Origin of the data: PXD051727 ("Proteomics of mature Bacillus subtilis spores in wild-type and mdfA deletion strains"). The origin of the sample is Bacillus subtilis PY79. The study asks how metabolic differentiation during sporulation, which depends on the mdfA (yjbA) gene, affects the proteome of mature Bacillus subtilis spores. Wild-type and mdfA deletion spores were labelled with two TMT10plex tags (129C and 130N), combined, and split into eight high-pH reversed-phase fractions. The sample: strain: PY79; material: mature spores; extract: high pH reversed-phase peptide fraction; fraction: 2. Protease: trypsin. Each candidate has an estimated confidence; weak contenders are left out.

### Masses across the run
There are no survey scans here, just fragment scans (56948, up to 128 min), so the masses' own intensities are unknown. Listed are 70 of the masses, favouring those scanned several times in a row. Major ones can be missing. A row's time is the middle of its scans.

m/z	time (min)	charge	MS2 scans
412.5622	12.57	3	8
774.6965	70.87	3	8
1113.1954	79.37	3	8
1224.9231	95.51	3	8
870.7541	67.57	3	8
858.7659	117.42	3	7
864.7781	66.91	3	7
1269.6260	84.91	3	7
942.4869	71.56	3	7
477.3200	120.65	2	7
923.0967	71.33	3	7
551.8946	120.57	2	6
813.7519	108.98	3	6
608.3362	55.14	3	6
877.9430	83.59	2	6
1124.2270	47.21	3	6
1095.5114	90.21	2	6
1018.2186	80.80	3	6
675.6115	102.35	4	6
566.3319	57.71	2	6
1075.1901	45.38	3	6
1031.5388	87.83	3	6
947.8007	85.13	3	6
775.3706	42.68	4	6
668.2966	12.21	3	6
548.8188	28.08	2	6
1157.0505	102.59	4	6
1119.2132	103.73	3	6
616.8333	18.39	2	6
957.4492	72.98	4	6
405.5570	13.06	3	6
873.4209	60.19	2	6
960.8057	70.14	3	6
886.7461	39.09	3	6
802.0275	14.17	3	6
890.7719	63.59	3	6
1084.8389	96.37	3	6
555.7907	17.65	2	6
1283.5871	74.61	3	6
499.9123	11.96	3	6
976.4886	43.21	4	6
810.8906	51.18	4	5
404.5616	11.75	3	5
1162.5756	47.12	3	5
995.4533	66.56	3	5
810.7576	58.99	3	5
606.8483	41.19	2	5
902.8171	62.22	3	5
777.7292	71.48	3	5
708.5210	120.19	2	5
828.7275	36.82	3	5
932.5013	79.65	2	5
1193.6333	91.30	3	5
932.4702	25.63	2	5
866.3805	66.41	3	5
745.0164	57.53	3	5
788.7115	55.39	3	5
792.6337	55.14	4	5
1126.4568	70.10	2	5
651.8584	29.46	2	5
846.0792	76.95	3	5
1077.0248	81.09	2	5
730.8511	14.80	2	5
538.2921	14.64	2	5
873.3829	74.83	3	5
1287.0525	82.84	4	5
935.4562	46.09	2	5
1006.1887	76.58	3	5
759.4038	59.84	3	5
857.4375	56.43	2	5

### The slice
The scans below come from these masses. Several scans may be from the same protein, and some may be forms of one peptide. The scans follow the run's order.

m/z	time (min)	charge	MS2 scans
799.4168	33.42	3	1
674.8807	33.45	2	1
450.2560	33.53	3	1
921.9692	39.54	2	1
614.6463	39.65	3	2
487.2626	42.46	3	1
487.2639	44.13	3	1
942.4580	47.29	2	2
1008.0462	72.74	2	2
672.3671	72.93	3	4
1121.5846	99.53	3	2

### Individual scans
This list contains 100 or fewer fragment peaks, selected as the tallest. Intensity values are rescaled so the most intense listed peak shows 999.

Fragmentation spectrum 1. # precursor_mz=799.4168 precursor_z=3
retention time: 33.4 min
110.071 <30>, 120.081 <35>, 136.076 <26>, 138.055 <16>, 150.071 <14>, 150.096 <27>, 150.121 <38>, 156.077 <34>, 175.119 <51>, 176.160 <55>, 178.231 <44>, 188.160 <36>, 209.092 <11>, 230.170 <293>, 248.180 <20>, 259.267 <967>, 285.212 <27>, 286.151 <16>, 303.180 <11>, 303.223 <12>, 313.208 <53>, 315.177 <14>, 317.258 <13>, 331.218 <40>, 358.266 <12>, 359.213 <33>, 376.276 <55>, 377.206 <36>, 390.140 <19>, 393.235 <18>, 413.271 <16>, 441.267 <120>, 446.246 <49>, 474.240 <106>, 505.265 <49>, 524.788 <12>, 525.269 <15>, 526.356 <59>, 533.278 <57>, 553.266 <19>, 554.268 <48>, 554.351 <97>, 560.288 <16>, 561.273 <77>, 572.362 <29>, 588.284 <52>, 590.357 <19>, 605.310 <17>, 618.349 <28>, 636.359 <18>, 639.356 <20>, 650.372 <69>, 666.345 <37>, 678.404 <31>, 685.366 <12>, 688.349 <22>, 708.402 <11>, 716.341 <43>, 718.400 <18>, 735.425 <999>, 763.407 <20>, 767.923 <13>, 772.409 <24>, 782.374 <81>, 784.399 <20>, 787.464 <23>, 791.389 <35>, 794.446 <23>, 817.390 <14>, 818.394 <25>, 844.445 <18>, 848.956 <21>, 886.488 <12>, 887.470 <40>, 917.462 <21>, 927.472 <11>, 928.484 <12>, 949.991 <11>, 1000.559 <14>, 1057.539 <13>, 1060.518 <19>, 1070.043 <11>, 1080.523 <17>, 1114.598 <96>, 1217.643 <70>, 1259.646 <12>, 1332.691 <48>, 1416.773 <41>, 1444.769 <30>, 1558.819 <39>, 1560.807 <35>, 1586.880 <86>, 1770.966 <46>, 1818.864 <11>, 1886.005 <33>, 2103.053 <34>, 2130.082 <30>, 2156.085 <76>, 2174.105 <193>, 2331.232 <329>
Identified fragments:
ion	m/z
y1	175.119
y2	303.180
y7	887.470
y8	1000.559
y9	1114.598
y11	1586.880
b1	331.218
b2	446.246
b3	561.273
y2-NH3	286.151
y13-CH4SO	1770.966
y14-CH4SO	1886.005
b7-CH4SO	1217.643
b9-CH4SO	1444.769
b10-CH4SO	1558.819
a1	303.223
a3	533.278
intact tag	230.170
Best match: [TMT6plex]-TDDM[Oxidation]TK[TMT6plex]DNINQQTLQR via the M+1 peak
How sure: 0.90

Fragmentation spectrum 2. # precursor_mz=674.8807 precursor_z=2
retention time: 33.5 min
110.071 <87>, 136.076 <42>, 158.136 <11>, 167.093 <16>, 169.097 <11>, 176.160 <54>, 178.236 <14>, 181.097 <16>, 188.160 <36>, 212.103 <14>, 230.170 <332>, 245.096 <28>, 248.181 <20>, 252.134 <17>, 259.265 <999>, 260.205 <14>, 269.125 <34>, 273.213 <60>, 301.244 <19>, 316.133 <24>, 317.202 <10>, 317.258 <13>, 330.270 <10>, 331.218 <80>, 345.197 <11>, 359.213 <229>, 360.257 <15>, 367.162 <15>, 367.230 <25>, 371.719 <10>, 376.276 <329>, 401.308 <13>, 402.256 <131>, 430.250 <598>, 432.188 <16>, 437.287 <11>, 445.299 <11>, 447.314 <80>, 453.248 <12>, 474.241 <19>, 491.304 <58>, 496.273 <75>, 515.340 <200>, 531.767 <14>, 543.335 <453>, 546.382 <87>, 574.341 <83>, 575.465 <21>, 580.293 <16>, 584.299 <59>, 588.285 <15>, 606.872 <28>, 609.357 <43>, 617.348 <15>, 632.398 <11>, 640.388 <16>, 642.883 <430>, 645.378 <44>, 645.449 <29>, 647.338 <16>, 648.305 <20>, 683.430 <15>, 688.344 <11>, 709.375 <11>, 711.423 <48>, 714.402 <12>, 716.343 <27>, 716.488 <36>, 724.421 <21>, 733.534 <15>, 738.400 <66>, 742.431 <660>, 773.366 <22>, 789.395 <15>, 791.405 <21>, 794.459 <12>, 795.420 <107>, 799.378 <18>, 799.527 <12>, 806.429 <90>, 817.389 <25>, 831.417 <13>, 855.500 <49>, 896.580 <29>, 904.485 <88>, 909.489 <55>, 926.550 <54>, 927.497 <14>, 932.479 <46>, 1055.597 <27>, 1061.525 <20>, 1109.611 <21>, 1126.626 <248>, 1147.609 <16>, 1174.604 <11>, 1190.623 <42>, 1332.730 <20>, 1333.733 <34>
Identified fragments:
ion	m/z
y1	376.276
y2	491.304
y4	709.375
y5	806.429
b1	359.213
b2	430.250
b3	543.335
b4	640.388
b5	711.423
y3-CH4SO	574.341
y4-CH4SO	645.378
y5-CH4SO	742.431
y5-NH3	789.395
y7-CH4SO	926.550
b6-CH4SO	794.459
b7-CH4SO	909.489
a1	331.218
a2	402.256
a3	515.340
a5	683.430
parent-CH4SO++	642.883
internal-PAM[Oxidation]	316.133
intact tag	230.170
Best match: [TMT6plex]-EAIPAM[Oxidation]DK[TMT6plex]
How sure: 0.99
Likely also present: [TMT6plex]-HEIEGHEPM[Oxidation]AVVAK[TMT6plex]/3 at m/z 674.37, with y2 447.314, b2 496.273, y3 546.382, b3 609.357, y4 645.449, y5 716.488, b4 738.400, b5 795.420, b6 932.479, b7 1061.525

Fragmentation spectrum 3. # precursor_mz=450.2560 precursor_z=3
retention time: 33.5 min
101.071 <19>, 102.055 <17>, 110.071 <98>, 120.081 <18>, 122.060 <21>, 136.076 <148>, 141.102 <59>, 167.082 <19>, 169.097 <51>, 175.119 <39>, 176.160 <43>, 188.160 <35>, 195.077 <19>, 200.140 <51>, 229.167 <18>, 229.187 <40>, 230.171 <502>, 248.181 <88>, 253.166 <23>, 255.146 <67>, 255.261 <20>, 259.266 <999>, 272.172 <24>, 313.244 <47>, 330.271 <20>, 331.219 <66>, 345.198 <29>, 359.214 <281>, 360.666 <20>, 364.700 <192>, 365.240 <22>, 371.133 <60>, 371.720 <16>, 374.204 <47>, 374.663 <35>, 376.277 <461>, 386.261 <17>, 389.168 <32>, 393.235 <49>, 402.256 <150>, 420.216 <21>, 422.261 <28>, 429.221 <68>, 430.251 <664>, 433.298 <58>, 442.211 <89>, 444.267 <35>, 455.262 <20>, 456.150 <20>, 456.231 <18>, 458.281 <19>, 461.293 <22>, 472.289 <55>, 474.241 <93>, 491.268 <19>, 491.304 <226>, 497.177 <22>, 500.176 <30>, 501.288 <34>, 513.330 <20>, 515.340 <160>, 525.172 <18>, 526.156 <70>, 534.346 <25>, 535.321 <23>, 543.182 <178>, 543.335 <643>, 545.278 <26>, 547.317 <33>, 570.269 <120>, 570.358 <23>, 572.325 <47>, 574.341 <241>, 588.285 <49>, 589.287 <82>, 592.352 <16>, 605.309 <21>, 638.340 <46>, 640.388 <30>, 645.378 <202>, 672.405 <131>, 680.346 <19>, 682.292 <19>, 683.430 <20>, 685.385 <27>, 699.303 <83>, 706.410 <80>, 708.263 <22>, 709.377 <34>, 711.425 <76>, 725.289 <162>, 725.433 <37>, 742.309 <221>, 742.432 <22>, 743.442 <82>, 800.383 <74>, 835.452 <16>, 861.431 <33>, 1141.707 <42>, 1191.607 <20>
Same neutral mass as scan 2, at another charge and at about the same time. The peaks in common include that scan's b1, b2, b3, b4, b5, y1, y2 and y4.
Identified fragments:
ion	m/z
y1	376.277
y2	491.304
y3	638.340
y4	709.377
b1	359.214
b2	430.251
b3	543.335
b4	640.388
b5	711.425
y3-CH4SO	574.341
y4-CH4SO	645.378
y5-CH4SO	742.432
a1	331.219
a2	402.256
a3	515.340
a5	683.430
internal-IPAM[Oxidation]	429.221
E immonium	102.055
intact tag	230.171
Best match: [TMT6plex]-EAIPAM[Oxidation]DK[TMT6plex]
How sure: 0.99

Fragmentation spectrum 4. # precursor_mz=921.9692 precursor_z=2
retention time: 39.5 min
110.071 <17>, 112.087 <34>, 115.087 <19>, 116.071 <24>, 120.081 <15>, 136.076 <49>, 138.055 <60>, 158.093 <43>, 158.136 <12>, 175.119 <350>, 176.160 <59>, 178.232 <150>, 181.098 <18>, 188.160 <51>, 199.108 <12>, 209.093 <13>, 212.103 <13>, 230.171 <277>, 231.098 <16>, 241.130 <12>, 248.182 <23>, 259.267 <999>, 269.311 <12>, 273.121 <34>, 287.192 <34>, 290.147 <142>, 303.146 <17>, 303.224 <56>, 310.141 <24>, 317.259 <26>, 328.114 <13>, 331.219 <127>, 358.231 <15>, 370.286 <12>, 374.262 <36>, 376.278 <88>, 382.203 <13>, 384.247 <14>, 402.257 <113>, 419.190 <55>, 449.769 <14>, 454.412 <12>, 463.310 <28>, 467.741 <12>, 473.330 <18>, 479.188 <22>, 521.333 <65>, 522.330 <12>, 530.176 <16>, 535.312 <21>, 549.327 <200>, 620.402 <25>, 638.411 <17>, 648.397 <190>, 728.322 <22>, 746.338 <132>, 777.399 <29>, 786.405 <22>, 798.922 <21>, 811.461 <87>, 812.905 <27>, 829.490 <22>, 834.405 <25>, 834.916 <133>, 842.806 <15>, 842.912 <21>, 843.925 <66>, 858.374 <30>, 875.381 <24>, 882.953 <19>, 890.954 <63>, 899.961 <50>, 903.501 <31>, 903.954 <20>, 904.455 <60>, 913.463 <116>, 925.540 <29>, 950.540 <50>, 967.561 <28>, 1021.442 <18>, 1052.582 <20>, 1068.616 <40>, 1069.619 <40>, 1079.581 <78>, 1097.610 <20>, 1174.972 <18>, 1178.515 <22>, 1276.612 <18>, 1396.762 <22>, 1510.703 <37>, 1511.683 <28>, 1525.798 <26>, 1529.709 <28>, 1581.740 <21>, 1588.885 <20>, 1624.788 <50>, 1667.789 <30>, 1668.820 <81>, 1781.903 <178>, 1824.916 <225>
Identified fragments:
ion	m/z
y1	175.119
y2	290.147
y3	419.190
y6	746.338
y7	875.381
b1	331.219
b2	402.257
b3	549.327
b4	648.397
b5	811.461
b6	967.561
b12++	834.405
y1-NH3	158.093
y2-NH3	273.121
y6-H2O	728.322
b2-H2O	384.247
b6-NH3	950.540
b7-NH3	1079.581
a1	303.224
a2	374.262
a3	521.333
a4	620.402
R-NH3 immonium	112.087
F immonium	120.081
Y immonium	136.076
intact tag	230.171
Best match: [TMT6plex]-TAFVYREPTEEDR via the M+1 peak
How sure: 0.99

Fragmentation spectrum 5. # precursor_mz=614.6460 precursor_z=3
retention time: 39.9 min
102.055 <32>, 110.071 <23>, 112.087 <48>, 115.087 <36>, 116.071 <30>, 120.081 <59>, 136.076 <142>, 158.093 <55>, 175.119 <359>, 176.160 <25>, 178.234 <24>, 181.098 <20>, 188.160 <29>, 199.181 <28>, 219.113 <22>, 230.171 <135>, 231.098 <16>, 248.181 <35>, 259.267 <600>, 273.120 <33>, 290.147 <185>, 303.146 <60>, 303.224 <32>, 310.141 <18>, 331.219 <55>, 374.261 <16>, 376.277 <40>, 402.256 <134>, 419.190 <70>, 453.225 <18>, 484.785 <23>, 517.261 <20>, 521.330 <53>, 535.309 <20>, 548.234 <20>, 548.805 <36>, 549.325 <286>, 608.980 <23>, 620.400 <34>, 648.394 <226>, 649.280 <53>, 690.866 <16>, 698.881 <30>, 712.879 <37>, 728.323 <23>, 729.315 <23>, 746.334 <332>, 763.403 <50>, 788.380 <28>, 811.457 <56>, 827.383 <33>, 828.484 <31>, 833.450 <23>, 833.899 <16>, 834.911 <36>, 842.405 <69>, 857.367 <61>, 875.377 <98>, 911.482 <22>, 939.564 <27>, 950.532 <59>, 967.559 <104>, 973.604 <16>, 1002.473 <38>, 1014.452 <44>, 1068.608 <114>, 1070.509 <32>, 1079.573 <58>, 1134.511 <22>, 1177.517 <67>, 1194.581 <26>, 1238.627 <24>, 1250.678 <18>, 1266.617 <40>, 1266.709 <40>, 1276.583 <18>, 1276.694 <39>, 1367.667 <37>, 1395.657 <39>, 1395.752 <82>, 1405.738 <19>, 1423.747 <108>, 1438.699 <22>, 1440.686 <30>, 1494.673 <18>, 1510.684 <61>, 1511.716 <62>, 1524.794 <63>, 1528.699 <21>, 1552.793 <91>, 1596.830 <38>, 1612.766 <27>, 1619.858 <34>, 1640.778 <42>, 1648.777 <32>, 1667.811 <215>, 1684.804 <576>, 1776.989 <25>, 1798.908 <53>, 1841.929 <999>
Identified fragments:
ion	m/z
y1	175.119
y2	290.147
y3	419.190
y4	548.234
y5	649.280
y6	746.334
y7	875.377
y11	1440.686
y12	1511.716
b1	331.219
b2	402.256
b3	549.325
b4	648.394
b5	811.457
b6	967.559
b7++	548.805
b10	1423.747
b11	1552.793
b12	1667.811
y1-NH3	158.093
y2-NH3	273.120
y6-H2O	728.323
y6-NH3	729.315
y7-H2O	857.367
y8-NH3	1014.452
y9-NH3	1177.517
y10-NH3	1276.583
b6-NH3	950.532
b7-NH3	1079.573
b9-H2O	1276.694
b10-H2O	1405.738
a1	303.224
a2	374.261
a3	521.330
a4	620.400
a6	939.564
a10	1395.752
a11	1524.794
parent	1841.929
internal-AF	219.113
internal-TE	231.098
E immonium	102.055
R-NH3 immonium	112.087
F immonium	120.081
Y immonium	136.076
intact tag	230.171
Best match: [TMT6plex]-TAFVYREPTEEDR
How sure: 0.99

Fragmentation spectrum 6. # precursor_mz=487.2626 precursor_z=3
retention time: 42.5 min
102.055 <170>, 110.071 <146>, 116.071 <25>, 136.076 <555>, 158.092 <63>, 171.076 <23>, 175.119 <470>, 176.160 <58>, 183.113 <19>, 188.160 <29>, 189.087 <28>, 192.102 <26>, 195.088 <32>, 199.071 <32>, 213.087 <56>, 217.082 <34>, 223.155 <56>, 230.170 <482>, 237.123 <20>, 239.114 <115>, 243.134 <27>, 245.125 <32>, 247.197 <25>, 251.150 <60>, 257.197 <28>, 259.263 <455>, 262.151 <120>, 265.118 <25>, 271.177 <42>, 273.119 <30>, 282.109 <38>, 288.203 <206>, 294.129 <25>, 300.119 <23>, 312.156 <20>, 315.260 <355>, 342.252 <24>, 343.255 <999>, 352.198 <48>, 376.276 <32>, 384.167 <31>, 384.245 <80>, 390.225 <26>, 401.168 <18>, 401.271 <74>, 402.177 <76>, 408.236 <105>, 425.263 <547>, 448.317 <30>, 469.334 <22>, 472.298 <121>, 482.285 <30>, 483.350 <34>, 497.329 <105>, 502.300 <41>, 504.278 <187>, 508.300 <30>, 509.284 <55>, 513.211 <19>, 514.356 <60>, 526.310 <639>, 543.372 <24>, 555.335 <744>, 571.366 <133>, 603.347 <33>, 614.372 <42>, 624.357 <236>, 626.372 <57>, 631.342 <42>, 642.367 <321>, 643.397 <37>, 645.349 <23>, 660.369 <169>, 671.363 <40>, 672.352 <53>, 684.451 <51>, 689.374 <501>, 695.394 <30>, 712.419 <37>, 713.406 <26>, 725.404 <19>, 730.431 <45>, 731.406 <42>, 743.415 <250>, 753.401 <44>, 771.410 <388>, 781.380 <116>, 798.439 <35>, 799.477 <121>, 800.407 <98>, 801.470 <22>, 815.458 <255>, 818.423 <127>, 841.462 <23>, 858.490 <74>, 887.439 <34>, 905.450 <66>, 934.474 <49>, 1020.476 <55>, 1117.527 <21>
Identified fragments:
ion	m/z
y1	175.119
y2	288.203
y3	425.263
y4	526.310
y5	689.374
y6	818.423
y7	905.450
y8	1020.476
y9	1117.527
b1	343.255
b3	555.335
b4	642.367
b5	771.410
b6	934.474
y1-NH3	158.092
y2-NH3	271.177
y3-NH3	408.236
y4-H2O	508.300
y4-NH3	509.284
y5-H2O	671.363
y5-NH3	672.352
y6-H2O	800.407
y7-H2O	887.439
b4-H2O	624.357
b5-H2O	753.401
a1	315.260
a4	614.372
a5	743.415
internal-SE-CO	189.087
internal-SE-H2O	199.071
internal-PD	213.087
internal-SE	217.082
internal-HI-CO	223.155
internal-YT-CO	237.123
internal-TH	239.114
internal-HI	251.150
internal-YT	265.118
internal-PDS-H2O	282.109
internal-PDS	300.119
internal-THI	352.198
internal-YTH-H2O	384.167
internal-YTH	402.177
E immonium	102.055
H immonium	110.071
Y immonium	136.076
intact tag	230.170
Best match: [TMT6plex]-IPDSEYTHIR
How sure: 0.99

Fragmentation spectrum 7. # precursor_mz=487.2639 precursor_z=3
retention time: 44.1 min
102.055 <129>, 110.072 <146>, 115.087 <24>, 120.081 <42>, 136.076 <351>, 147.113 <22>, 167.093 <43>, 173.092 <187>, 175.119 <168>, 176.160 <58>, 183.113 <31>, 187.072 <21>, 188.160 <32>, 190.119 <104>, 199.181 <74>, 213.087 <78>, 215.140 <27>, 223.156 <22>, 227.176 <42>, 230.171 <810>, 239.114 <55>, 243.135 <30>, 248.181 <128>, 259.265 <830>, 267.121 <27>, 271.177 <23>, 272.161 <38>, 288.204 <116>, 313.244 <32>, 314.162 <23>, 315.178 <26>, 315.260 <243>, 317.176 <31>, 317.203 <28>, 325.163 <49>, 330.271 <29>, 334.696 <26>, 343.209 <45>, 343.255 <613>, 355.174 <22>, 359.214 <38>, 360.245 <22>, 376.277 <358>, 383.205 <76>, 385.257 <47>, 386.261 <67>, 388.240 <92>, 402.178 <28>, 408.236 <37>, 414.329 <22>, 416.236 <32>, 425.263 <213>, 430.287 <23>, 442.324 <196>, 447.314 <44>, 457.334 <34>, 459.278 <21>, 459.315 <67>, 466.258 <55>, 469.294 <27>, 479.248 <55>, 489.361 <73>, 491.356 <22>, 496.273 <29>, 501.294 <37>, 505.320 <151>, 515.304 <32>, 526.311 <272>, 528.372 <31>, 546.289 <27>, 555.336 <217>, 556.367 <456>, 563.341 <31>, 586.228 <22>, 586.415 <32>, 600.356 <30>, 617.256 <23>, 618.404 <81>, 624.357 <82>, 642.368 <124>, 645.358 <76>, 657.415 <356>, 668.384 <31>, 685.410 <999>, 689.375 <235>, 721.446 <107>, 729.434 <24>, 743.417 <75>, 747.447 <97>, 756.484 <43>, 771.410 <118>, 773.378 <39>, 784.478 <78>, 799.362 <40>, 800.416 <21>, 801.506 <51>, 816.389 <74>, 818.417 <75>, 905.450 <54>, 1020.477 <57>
The same precursor as scan 6, but 2 min later. Shared peaks include scan 6's y1, y2, y3, y4, y5, y6, y7 and y8.
Identified fragments:
ion	m/z
y1	175.119
y2	288.204
y3	425.263
y4	526.311
y5	689.375
y6	818.417
y7	905.450
y8	1020.477
b1	343.255
b3	555.336
b4	642.368
b5	771.410
y2-NH3	271.177
y3-NH3	408.236
b4-H2O	624.357
a1	315.260
a5	743.417
internal-YTH	402.178
E immonium	102.055
H immonium	110.072
Y immonium	136.076
intact tag	230.171
Best match: [TMT6plex]-IPDSEYTHIR
How sure: 0.99

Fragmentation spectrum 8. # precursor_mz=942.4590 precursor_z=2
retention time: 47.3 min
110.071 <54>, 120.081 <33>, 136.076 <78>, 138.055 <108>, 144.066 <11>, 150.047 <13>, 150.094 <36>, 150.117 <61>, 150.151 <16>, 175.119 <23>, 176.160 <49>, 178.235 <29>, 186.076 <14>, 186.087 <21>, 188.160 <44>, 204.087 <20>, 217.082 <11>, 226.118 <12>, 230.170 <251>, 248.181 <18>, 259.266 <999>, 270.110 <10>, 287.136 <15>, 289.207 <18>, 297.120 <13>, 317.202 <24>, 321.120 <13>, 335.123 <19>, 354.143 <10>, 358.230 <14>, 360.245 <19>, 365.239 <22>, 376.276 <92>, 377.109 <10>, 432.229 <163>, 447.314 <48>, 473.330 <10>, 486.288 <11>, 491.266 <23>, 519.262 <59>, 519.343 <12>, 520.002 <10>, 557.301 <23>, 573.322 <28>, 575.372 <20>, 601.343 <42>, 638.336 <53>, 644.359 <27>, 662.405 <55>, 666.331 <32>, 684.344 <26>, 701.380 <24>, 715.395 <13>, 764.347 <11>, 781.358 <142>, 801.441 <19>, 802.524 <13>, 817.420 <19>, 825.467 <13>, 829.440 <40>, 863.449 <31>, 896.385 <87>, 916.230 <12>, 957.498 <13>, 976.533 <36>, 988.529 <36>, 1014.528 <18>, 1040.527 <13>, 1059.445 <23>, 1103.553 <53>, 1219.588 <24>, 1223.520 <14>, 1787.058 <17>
Identified fragments: nothing assigned
Best match: unidentified

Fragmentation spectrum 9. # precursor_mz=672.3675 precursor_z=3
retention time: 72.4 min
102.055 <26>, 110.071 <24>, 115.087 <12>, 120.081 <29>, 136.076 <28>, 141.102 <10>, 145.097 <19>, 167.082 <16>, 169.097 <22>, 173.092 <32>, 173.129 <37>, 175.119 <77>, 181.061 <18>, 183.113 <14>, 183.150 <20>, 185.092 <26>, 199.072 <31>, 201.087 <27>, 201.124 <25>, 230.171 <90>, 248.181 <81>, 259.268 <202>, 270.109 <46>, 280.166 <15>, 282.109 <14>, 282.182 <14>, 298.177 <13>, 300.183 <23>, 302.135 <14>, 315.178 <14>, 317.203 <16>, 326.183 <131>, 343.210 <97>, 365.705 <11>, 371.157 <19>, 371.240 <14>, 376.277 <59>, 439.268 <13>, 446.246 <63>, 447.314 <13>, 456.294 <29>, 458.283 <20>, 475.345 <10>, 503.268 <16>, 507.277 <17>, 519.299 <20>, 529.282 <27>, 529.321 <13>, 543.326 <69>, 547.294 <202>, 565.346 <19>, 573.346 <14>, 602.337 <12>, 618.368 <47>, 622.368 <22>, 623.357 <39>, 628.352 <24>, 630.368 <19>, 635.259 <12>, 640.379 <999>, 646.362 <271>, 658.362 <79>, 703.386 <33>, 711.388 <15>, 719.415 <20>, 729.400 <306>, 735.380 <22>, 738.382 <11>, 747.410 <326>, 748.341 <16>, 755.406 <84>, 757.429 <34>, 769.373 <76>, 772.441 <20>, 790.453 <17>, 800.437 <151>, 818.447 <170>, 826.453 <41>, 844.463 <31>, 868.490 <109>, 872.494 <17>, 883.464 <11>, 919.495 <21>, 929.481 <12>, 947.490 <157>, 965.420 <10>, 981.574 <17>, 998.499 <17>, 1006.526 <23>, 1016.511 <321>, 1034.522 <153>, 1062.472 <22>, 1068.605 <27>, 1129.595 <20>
Identified fragments:
ion	m/z
y1	175.119
y3	343.210
y4	456.294
y5	543.326
y6	640.379
y7	755.406
y8	868.490
y9	981.574
y10	1068.605
b1	317.203
b2	446.246
b3	547.294
b4	646.362
b5	747.410
b6	818.447
b7	947.490
b8	1034.522
y3-NH3	326.183
y4-NH3	439.268
y6-H2O	622.368
y6-NH3	623.357
y7-NH3	738.382
b3-H2O	529.282
b4-H2O	628.352
b5-H2O	729.400
b6-H2O	800.437
b7-H2O	929.481
b8-H2O	1016.511
b9-H2O	1129.595
a3	519.299
a4	618.368
a5	719.415
a6	790.453
a7	919.495
a8	1006.526
internal-PA-CO	141.102
internal-TA-CO	145.097
internal-PS-H2O	167.082
internal-PA	169.097
internal-TA	173.092
internal-TV-CO	173.129
internal-TV-H2O	183.113
internal-PS	185.092
internal-AE	201.087
internal-TV	201.124
internal-PSL-H2O	280.166
internal-LPA	282.182
internal-PSL	298.177
internal-TAE	302.135
E immonium	102.055
intact tag	230.171
Best match: [TMT6plex]-SETVTAESILDPSLPAR
How sure: 0.50
Next best: [TMT6plex]-SETVTAESLLDPSLPAR - 0.50

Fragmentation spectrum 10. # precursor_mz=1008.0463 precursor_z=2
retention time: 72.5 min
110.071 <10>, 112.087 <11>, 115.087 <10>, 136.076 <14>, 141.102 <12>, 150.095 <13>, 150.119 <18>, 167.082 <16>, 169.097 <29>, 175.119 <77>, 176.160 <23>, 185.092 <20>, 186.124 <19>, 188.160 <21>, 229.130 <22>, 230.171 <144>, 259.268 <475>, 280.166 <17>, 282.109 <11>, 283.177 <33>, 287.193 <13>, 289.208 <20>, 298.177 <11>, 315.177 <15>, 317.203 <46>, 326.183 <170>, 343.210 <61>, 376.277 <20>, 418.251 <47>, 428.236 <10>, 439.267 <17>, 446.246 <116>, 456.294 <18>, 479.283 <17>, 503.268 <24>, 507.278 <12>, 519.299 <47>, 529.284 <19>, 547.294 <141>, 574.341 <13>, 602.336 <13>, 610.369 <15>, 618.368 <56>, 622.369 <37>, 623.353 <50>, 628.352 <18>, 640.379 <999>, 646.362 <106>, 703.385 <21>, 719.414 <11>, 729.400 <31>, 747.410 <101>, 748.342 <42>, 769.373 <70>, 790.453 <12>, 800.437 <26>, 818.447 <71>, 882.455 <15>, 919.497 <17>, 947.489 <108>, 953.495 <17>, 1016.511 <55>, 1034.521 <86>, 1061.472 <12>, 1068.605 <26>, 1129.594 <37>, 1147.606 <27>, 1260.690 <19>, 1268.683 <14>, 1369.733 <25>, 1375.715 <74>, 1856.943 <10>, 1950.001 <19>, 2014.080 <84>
Identified fragments:
ion	m/z
y1	175.119
y3	343.210
y4	456.294
y6	640.379
y10	1068.605
y12	1268.683
y13	1369.733
b1	317.203
b2	446.246
b3	547.294
b4	646.362
b5	747.410
b6	818.447
b7	947.489
b8	1034.521
b9	1147.606
b10	1260.690
b11	1375.715
y2-NH3	229.130
y3-NH3	326.183
y4-NH3	439.267
y6-H2O	622.369
y6-NH3	623.353
b2-H2O	428.236
b3-H2O	529.284
b4-H2O	628.352
b5-H2O	729.400
b6-H2O	800.437
b8-H2O	1016.511
b9-H2O	1129.594
a1	289.208
a2	418.251
a3	519.299
a4	618.368
a5	719.414
a6	790.453
a7	919.497
internal-PA-CO	141.102
internal-PS-H2O	167.082
internal-PA	169.097
internal-PS	185.092
internal-PSL-H2O	280.166
internal-PSL	298.177
R-NH3 immonium	112.087
intact tag	230.171
Best match: [TMT6plex]-SETVTAESILDPSLPAR
How sure: 0.50
Next best: [TMT6plex]-SETVTAESLLDPSLPAR - 0.50

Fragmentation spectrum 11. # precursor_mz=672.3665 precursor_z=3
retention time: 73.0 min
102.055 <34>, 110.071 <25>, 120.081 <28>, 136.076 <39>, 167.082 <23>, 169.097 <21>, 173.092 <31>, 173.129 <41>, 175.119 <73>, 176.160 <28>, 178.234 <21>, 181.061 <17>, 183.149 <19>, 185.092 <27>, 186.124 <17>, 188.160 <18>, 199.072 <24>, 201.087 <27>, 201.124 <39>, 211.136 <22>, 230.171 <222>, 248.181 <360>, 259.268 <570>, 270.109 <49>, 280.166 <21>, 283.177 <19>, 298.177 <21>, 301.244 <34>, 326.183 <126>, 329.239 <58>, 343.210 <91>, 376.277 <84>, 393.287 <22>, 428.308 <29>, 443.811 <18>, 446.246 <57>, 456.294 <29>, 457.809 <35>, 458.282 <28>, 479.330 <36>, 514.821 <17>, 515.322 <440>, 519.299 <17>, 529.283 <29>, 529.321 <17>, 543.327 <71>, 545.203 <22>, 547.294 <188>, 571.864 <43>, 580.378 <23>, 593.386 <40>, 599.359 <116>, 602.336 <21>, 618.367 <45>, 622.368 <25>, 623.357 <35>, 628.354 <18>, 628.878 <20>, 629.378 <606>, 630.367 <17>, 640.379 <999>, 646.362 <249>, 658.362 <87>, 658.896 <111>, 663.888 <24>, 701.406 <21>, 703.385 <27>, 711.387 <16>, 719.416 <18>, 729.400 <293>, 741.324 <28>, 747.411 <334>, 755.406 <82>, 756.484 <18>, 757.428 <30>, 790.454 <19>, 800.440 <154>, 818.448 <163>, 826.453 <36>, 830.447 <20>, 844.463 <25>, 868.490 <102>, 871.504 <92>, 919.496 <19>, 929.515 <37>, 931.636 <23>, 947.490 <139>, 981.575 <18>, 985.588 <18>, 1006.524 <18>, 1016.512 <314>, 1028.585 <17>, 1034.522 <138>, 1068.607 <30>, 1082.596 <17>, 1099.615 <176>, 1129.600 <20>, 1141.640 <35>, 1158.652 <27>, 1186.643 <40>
Identified fragments:
ion	m/z
y1	175.119
y3	343.210
y4	456.294
y5	543.327
y6	640.379
y7	755.406
y8	868.490
y9	981.575
y10	1068.607
b2	446.246
b3	547.294
b4	646.362
b5	747.411
b6	818.448
b7	947.490
b8	1034.522
y3-NH3	326.183
y6-H2O	622.368
y6-NH3	623.357
b3-H2O	529.283
b4-H2O	628.354
b5-H2O	729.400
b6-H2O	800.440
b8-H2O	1016.512
b9-H2O	1129.600
a3	519.299
a4	618.367
a5	719.416
a6	790.454
a7	919.496
a8	1006.524
internal-PS-H2O	167.082
internal-PA	169.097
internal-TA	173.092
internal-TV-CO	173.129
internal-PS	185.092
internal-AE	201.087
internal-TV	201.124
internal-PSL-H2O	280.166
internal-PSL	298.177
E immonium	102.055
intact tag	230.171
Best match: [TMT6plex]-SETVTAESILDPSLPAR
How sure: 0.50
Next best: [TMT6plex]-SETVTAESLLDPSLPAR - 0.50

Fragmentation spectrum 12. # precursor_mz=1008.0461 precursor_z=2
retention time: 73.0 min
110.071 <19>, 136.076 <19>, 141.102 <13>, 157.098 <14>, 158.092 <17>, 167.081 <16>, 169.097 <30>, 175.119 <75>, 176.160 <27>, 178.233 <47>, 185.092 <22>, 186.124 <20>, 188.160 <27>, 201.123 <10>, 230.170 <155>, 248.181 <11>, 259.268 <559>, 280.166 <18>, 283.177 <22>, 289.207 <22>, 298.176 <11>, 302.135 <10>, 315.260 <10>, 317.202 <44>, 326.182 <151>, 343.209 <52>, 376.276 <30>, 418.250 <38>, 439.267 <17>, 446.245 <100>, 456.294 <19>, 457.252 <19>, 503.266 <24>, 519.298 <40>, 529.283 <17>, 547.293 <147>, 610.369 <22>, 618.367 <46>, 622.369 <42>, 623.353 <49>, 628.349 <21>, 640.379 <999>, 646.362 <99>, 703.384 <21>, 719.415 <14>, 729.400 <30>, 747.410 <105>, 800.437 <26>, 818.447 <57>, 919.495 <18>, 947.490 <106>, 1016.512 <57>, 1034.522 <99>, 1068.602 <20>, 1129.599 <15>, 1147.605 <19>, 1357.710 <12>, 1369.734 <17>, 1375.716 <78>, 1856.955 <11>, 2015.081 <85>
Identified fragments:
ion	m/z
y1	175.119
y3	343.209
y4	456.294
y6	640.379
y10	1068.602
y13	1369.734
b1	317.202
b2	446.245
b3	547.293
b4	646.362
b5	747.410
b6	818.447
b7	947.490
b8	1034.522
b9	1147.605
b11	1375.716
y1-NH3	158.092
y3-NH3	326.182
y4-NH3	439.267
y6-H2O	622.369
y6-NH3	623.353
b3-H2O	529.283
b4-H2O	628.349
b5-H2O	729.400
b6-H2O	800.437
b8-H2O	1016.512
b9-H2O	1129.599
b11-H2O	1357.710
a1	289.207
a2	418.250
a3	519.298
a4	618.367
a5	719.415
a7	919.495
parent	2015.081
internal-PA-CO	141.102
internal-PS-CO	157.098
internal-PS-H2O	167.081
internal-PA	169.097
internal-PS	185.092
internal-TV	201.123
internal-PSL-H2O	280.166
internal-PSL	298.176
internal-TAE	302.135
intact tag	230.170
Best match: [TMT6plex]-SETVTAESILDPSLPAR
How sure: 0.50
Next best: [TMT6plex]-SETVTAESLLDPSLPAR - 0.50

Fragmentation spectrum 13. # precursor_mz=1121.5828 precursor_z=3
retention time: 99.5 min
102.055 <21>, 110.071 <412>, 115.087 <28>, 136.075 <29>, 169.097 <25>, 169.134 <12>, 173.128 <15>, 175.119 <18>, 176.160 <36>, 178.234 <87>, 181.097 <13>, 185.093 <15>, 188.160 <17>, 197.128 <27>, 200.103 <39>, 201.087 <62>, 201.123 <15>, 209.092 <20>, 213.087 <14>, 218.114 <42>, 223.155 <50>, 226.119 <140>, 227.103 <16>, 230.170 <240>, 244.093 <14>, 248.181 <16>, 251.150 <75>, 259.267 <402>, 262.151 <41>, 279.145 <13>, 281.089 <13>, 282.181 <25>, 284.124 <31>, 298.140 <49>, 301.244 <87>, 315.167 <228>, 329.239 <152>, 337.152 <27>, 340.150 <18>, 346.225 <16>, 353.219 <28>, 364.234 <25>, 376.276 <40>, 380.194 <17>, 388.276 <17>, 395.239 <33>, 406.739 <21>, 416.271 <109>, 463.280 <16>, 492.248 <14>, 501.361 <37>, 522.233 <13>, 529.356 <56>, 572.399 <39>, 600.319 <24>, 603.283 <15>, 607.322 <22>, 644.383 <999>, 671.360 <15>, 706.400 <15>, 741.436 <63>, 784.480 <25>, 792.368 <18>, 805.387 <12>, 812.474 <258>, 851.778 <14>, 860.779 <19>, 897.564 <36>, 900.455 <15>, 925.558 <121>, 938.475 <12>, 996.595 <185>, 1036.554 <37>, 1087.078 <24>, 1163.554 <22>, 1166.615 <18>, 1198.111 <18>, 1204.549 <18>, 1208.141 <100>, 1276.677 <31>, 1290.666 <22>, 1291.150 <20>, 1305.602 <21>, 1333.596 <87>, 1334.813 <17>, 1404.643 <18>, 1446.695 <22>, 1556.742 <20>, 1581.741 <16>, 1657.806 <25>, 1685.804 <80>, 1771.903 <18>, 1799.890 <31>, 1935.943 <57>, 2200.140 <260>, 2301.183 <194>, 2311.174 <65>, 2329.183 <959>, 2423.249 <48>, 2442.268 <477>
Identified fragments:
ion	m/z
y2	218.114
y3	315.167
b1	329.239
b2	416.271
b3	529.356
b4	644.383
b5	741.436
b6	812.474
b7	925.558
b8	996.595
b18	2200.140
b19	2329.183
b20	2442.268
y2-H2O	200.103
y2-NH3	201.087
y3-NH3	298.140
b19-H2O	2311.174
a1	301.244
a2	388.276
a3	501.361
a6	784.480
a7	897.564
a19	2301.183
internal-PA	169.097
internal-SL-CO	173.128
internal-DP-CO	185.093
internal-SL	201.123
internal-EP-H2O	209.092
internal-DP	213.087
internal-LH-CO	223.155
internal-PQ	226.119
internal-EP	227.103
internal-NE	244.093
internal-LH	251.150
internal-PAL	282.181
internal-DPA	284.124
internal-PALA	353.219
internal-LHL	364.234
internal-ELH	380.194
E immonium	102.055
H immonium	110.071
Y immonium	136.075
intact tag	230.170
Best match: [TMT6plex]-VSLDPALAPGEYRELTEEELHLLNEPQA
How sure: 0.90

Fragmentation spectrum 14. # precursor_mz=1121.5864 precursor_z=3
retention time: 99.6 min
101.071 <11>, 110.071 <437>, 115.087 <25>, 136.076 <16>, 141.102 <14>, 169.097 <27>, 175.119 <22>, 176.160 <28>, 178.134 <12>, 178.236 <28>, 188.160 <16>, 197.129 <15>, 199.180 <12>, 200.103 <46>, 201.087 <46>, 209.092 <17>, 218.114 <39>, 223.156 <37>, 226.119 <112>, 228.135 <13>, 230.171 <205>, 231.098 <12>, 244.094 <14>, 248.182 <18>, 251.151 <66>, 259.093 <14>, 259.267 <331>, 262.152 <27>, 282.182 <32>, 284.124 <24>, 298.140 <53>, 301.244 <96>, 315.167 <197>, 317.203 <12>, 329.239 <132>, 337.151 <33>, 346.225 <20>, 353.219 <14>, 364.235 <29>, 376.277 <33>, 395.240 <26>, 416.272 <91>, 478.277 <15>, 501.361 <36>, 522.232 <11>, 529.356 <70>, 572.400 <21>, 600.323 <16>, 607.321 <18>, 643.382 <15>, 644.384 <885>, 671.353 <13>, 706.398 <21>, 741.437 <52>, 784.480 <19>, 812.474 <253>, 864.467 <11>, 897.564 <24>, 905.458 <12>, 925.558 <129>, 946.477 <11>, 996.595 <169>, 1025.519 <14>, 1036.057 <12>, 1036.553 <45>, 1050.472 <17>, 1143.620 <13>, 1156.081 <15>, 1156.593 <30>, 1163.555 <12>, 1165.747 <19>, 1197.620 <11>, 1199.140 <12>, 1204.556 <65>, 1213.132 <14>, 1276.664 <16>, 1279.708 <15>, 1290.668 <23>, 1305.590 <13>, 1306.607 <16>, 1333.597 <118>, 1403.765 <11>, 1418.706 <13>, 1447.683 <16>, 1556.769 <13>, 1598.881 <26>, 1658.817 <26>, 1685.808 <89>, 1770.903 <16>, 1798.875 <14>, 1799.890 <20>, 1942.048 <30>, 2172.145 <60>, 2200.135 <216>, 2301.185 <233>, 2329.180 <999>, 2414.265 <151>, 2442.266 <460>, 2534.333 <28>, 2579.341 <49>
The same precursor as scan 13 and at about the same time. Shared peaks include scan 13's b6, b7, b8, b18, b19, b20, y2 and y3.
Identified fragments:
ion	m/z
y2	218.114
y3	315.167
b1	329.239
b2	416.272
b3	529.356
b4	644.384
b5	741.437
b6	812.474
b7	925.558
b8	996.595
b11	1279.708
b13	1598.881
b14++	864.467
b16	1942.048
b17++	1036.057
b18	2200.135
b19	2329.180
b20	2442.266
b21	2579.341
y2-H2O	200.103
y2-NH3	201.087
y3-NH3	298.140
b19-H2O++	1156.081
b20-NH3++	1213.132
a1	301.244
a3	501.361
a6	784.480
a7	897.564
a18	2172.145
a19	2301.185
a20	2414.265
internal-PA-CO	141.102
internal-PA	169.097
internal-LH-CO	223.156
internal-PQ	226.119
internal-LN	228.135
internal-TE	231.098
internal-NE	244.094
internal-LH	251.151
internal-EE	259.093
internal-PAL	282.182
internal-DPA	284.124
internal-PALA	353.219
internal-LHL	364.235
internal-HLLN	478.277
Q immonium	101.071
H immonium	110.071
Y immonium	136.076
intact tag	230.171
b19-H2O++ M+1	1156.593
Best match: [TMT6plex]-VSLDPALAPGEYRELTEEELHLLNEPQA
How sure: 0.99

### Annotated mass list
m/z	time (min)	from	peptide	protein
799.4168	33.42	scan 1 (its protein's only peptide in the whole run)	[TMT6plex]-TDDM[Oxidation]TK[TMT6plex]DNINQQTLQR via the M+1 peak	ydgF (rests on one peptide)
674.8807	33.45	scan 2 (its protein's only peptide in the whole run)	[TMT6plex]-EAIPAM[Oxidation]DK[TMT6plex]	gsaB (rests on one peptide)
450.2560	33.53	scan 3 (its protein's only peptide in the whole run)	[TMT6plex]-EAIPAM[Oxidation]DK[TMT6plex]	gsaB (rests on one peptide)
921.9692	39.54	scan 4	[TMT6plex]-TAFVYREPTEEDR via the M+1 peak	hmp
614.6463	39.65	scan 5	[TMT6plex]-TAFVYREPTEEDR	hmp
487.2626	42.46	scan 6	[TMT6plex]-IPDSEYTHIR	hmp
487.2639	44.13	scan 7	[TMT6plex]-IPDSEYTHIR	hmp
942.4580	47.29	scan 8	unlabelled	-
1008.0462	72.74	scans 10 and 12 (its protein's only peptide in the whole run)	[TMT6plex]-SETVTAESILDPSLPAR (I or L uncertain)	cgeA (rests on one peptide)
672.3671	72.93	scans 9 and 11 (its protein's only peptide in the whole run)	[TMT6plex]-SETVTAESILDPSLPAR (I or L uncertain)	cgeA (rests on one peptide)
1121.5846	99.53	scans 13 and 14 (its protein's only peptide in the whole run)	[TMT6plex]-VSLDPALAPGEYRELTEEELHLLNEPQA	ytzG (rests on one peptide)

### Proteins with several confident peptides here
- Scans 4, 5, 6 and 7: 2 peptides of Flavohemoprotein (hmp, P49852). These scans cover residues 197-206 and 319-331 of its 399 residues.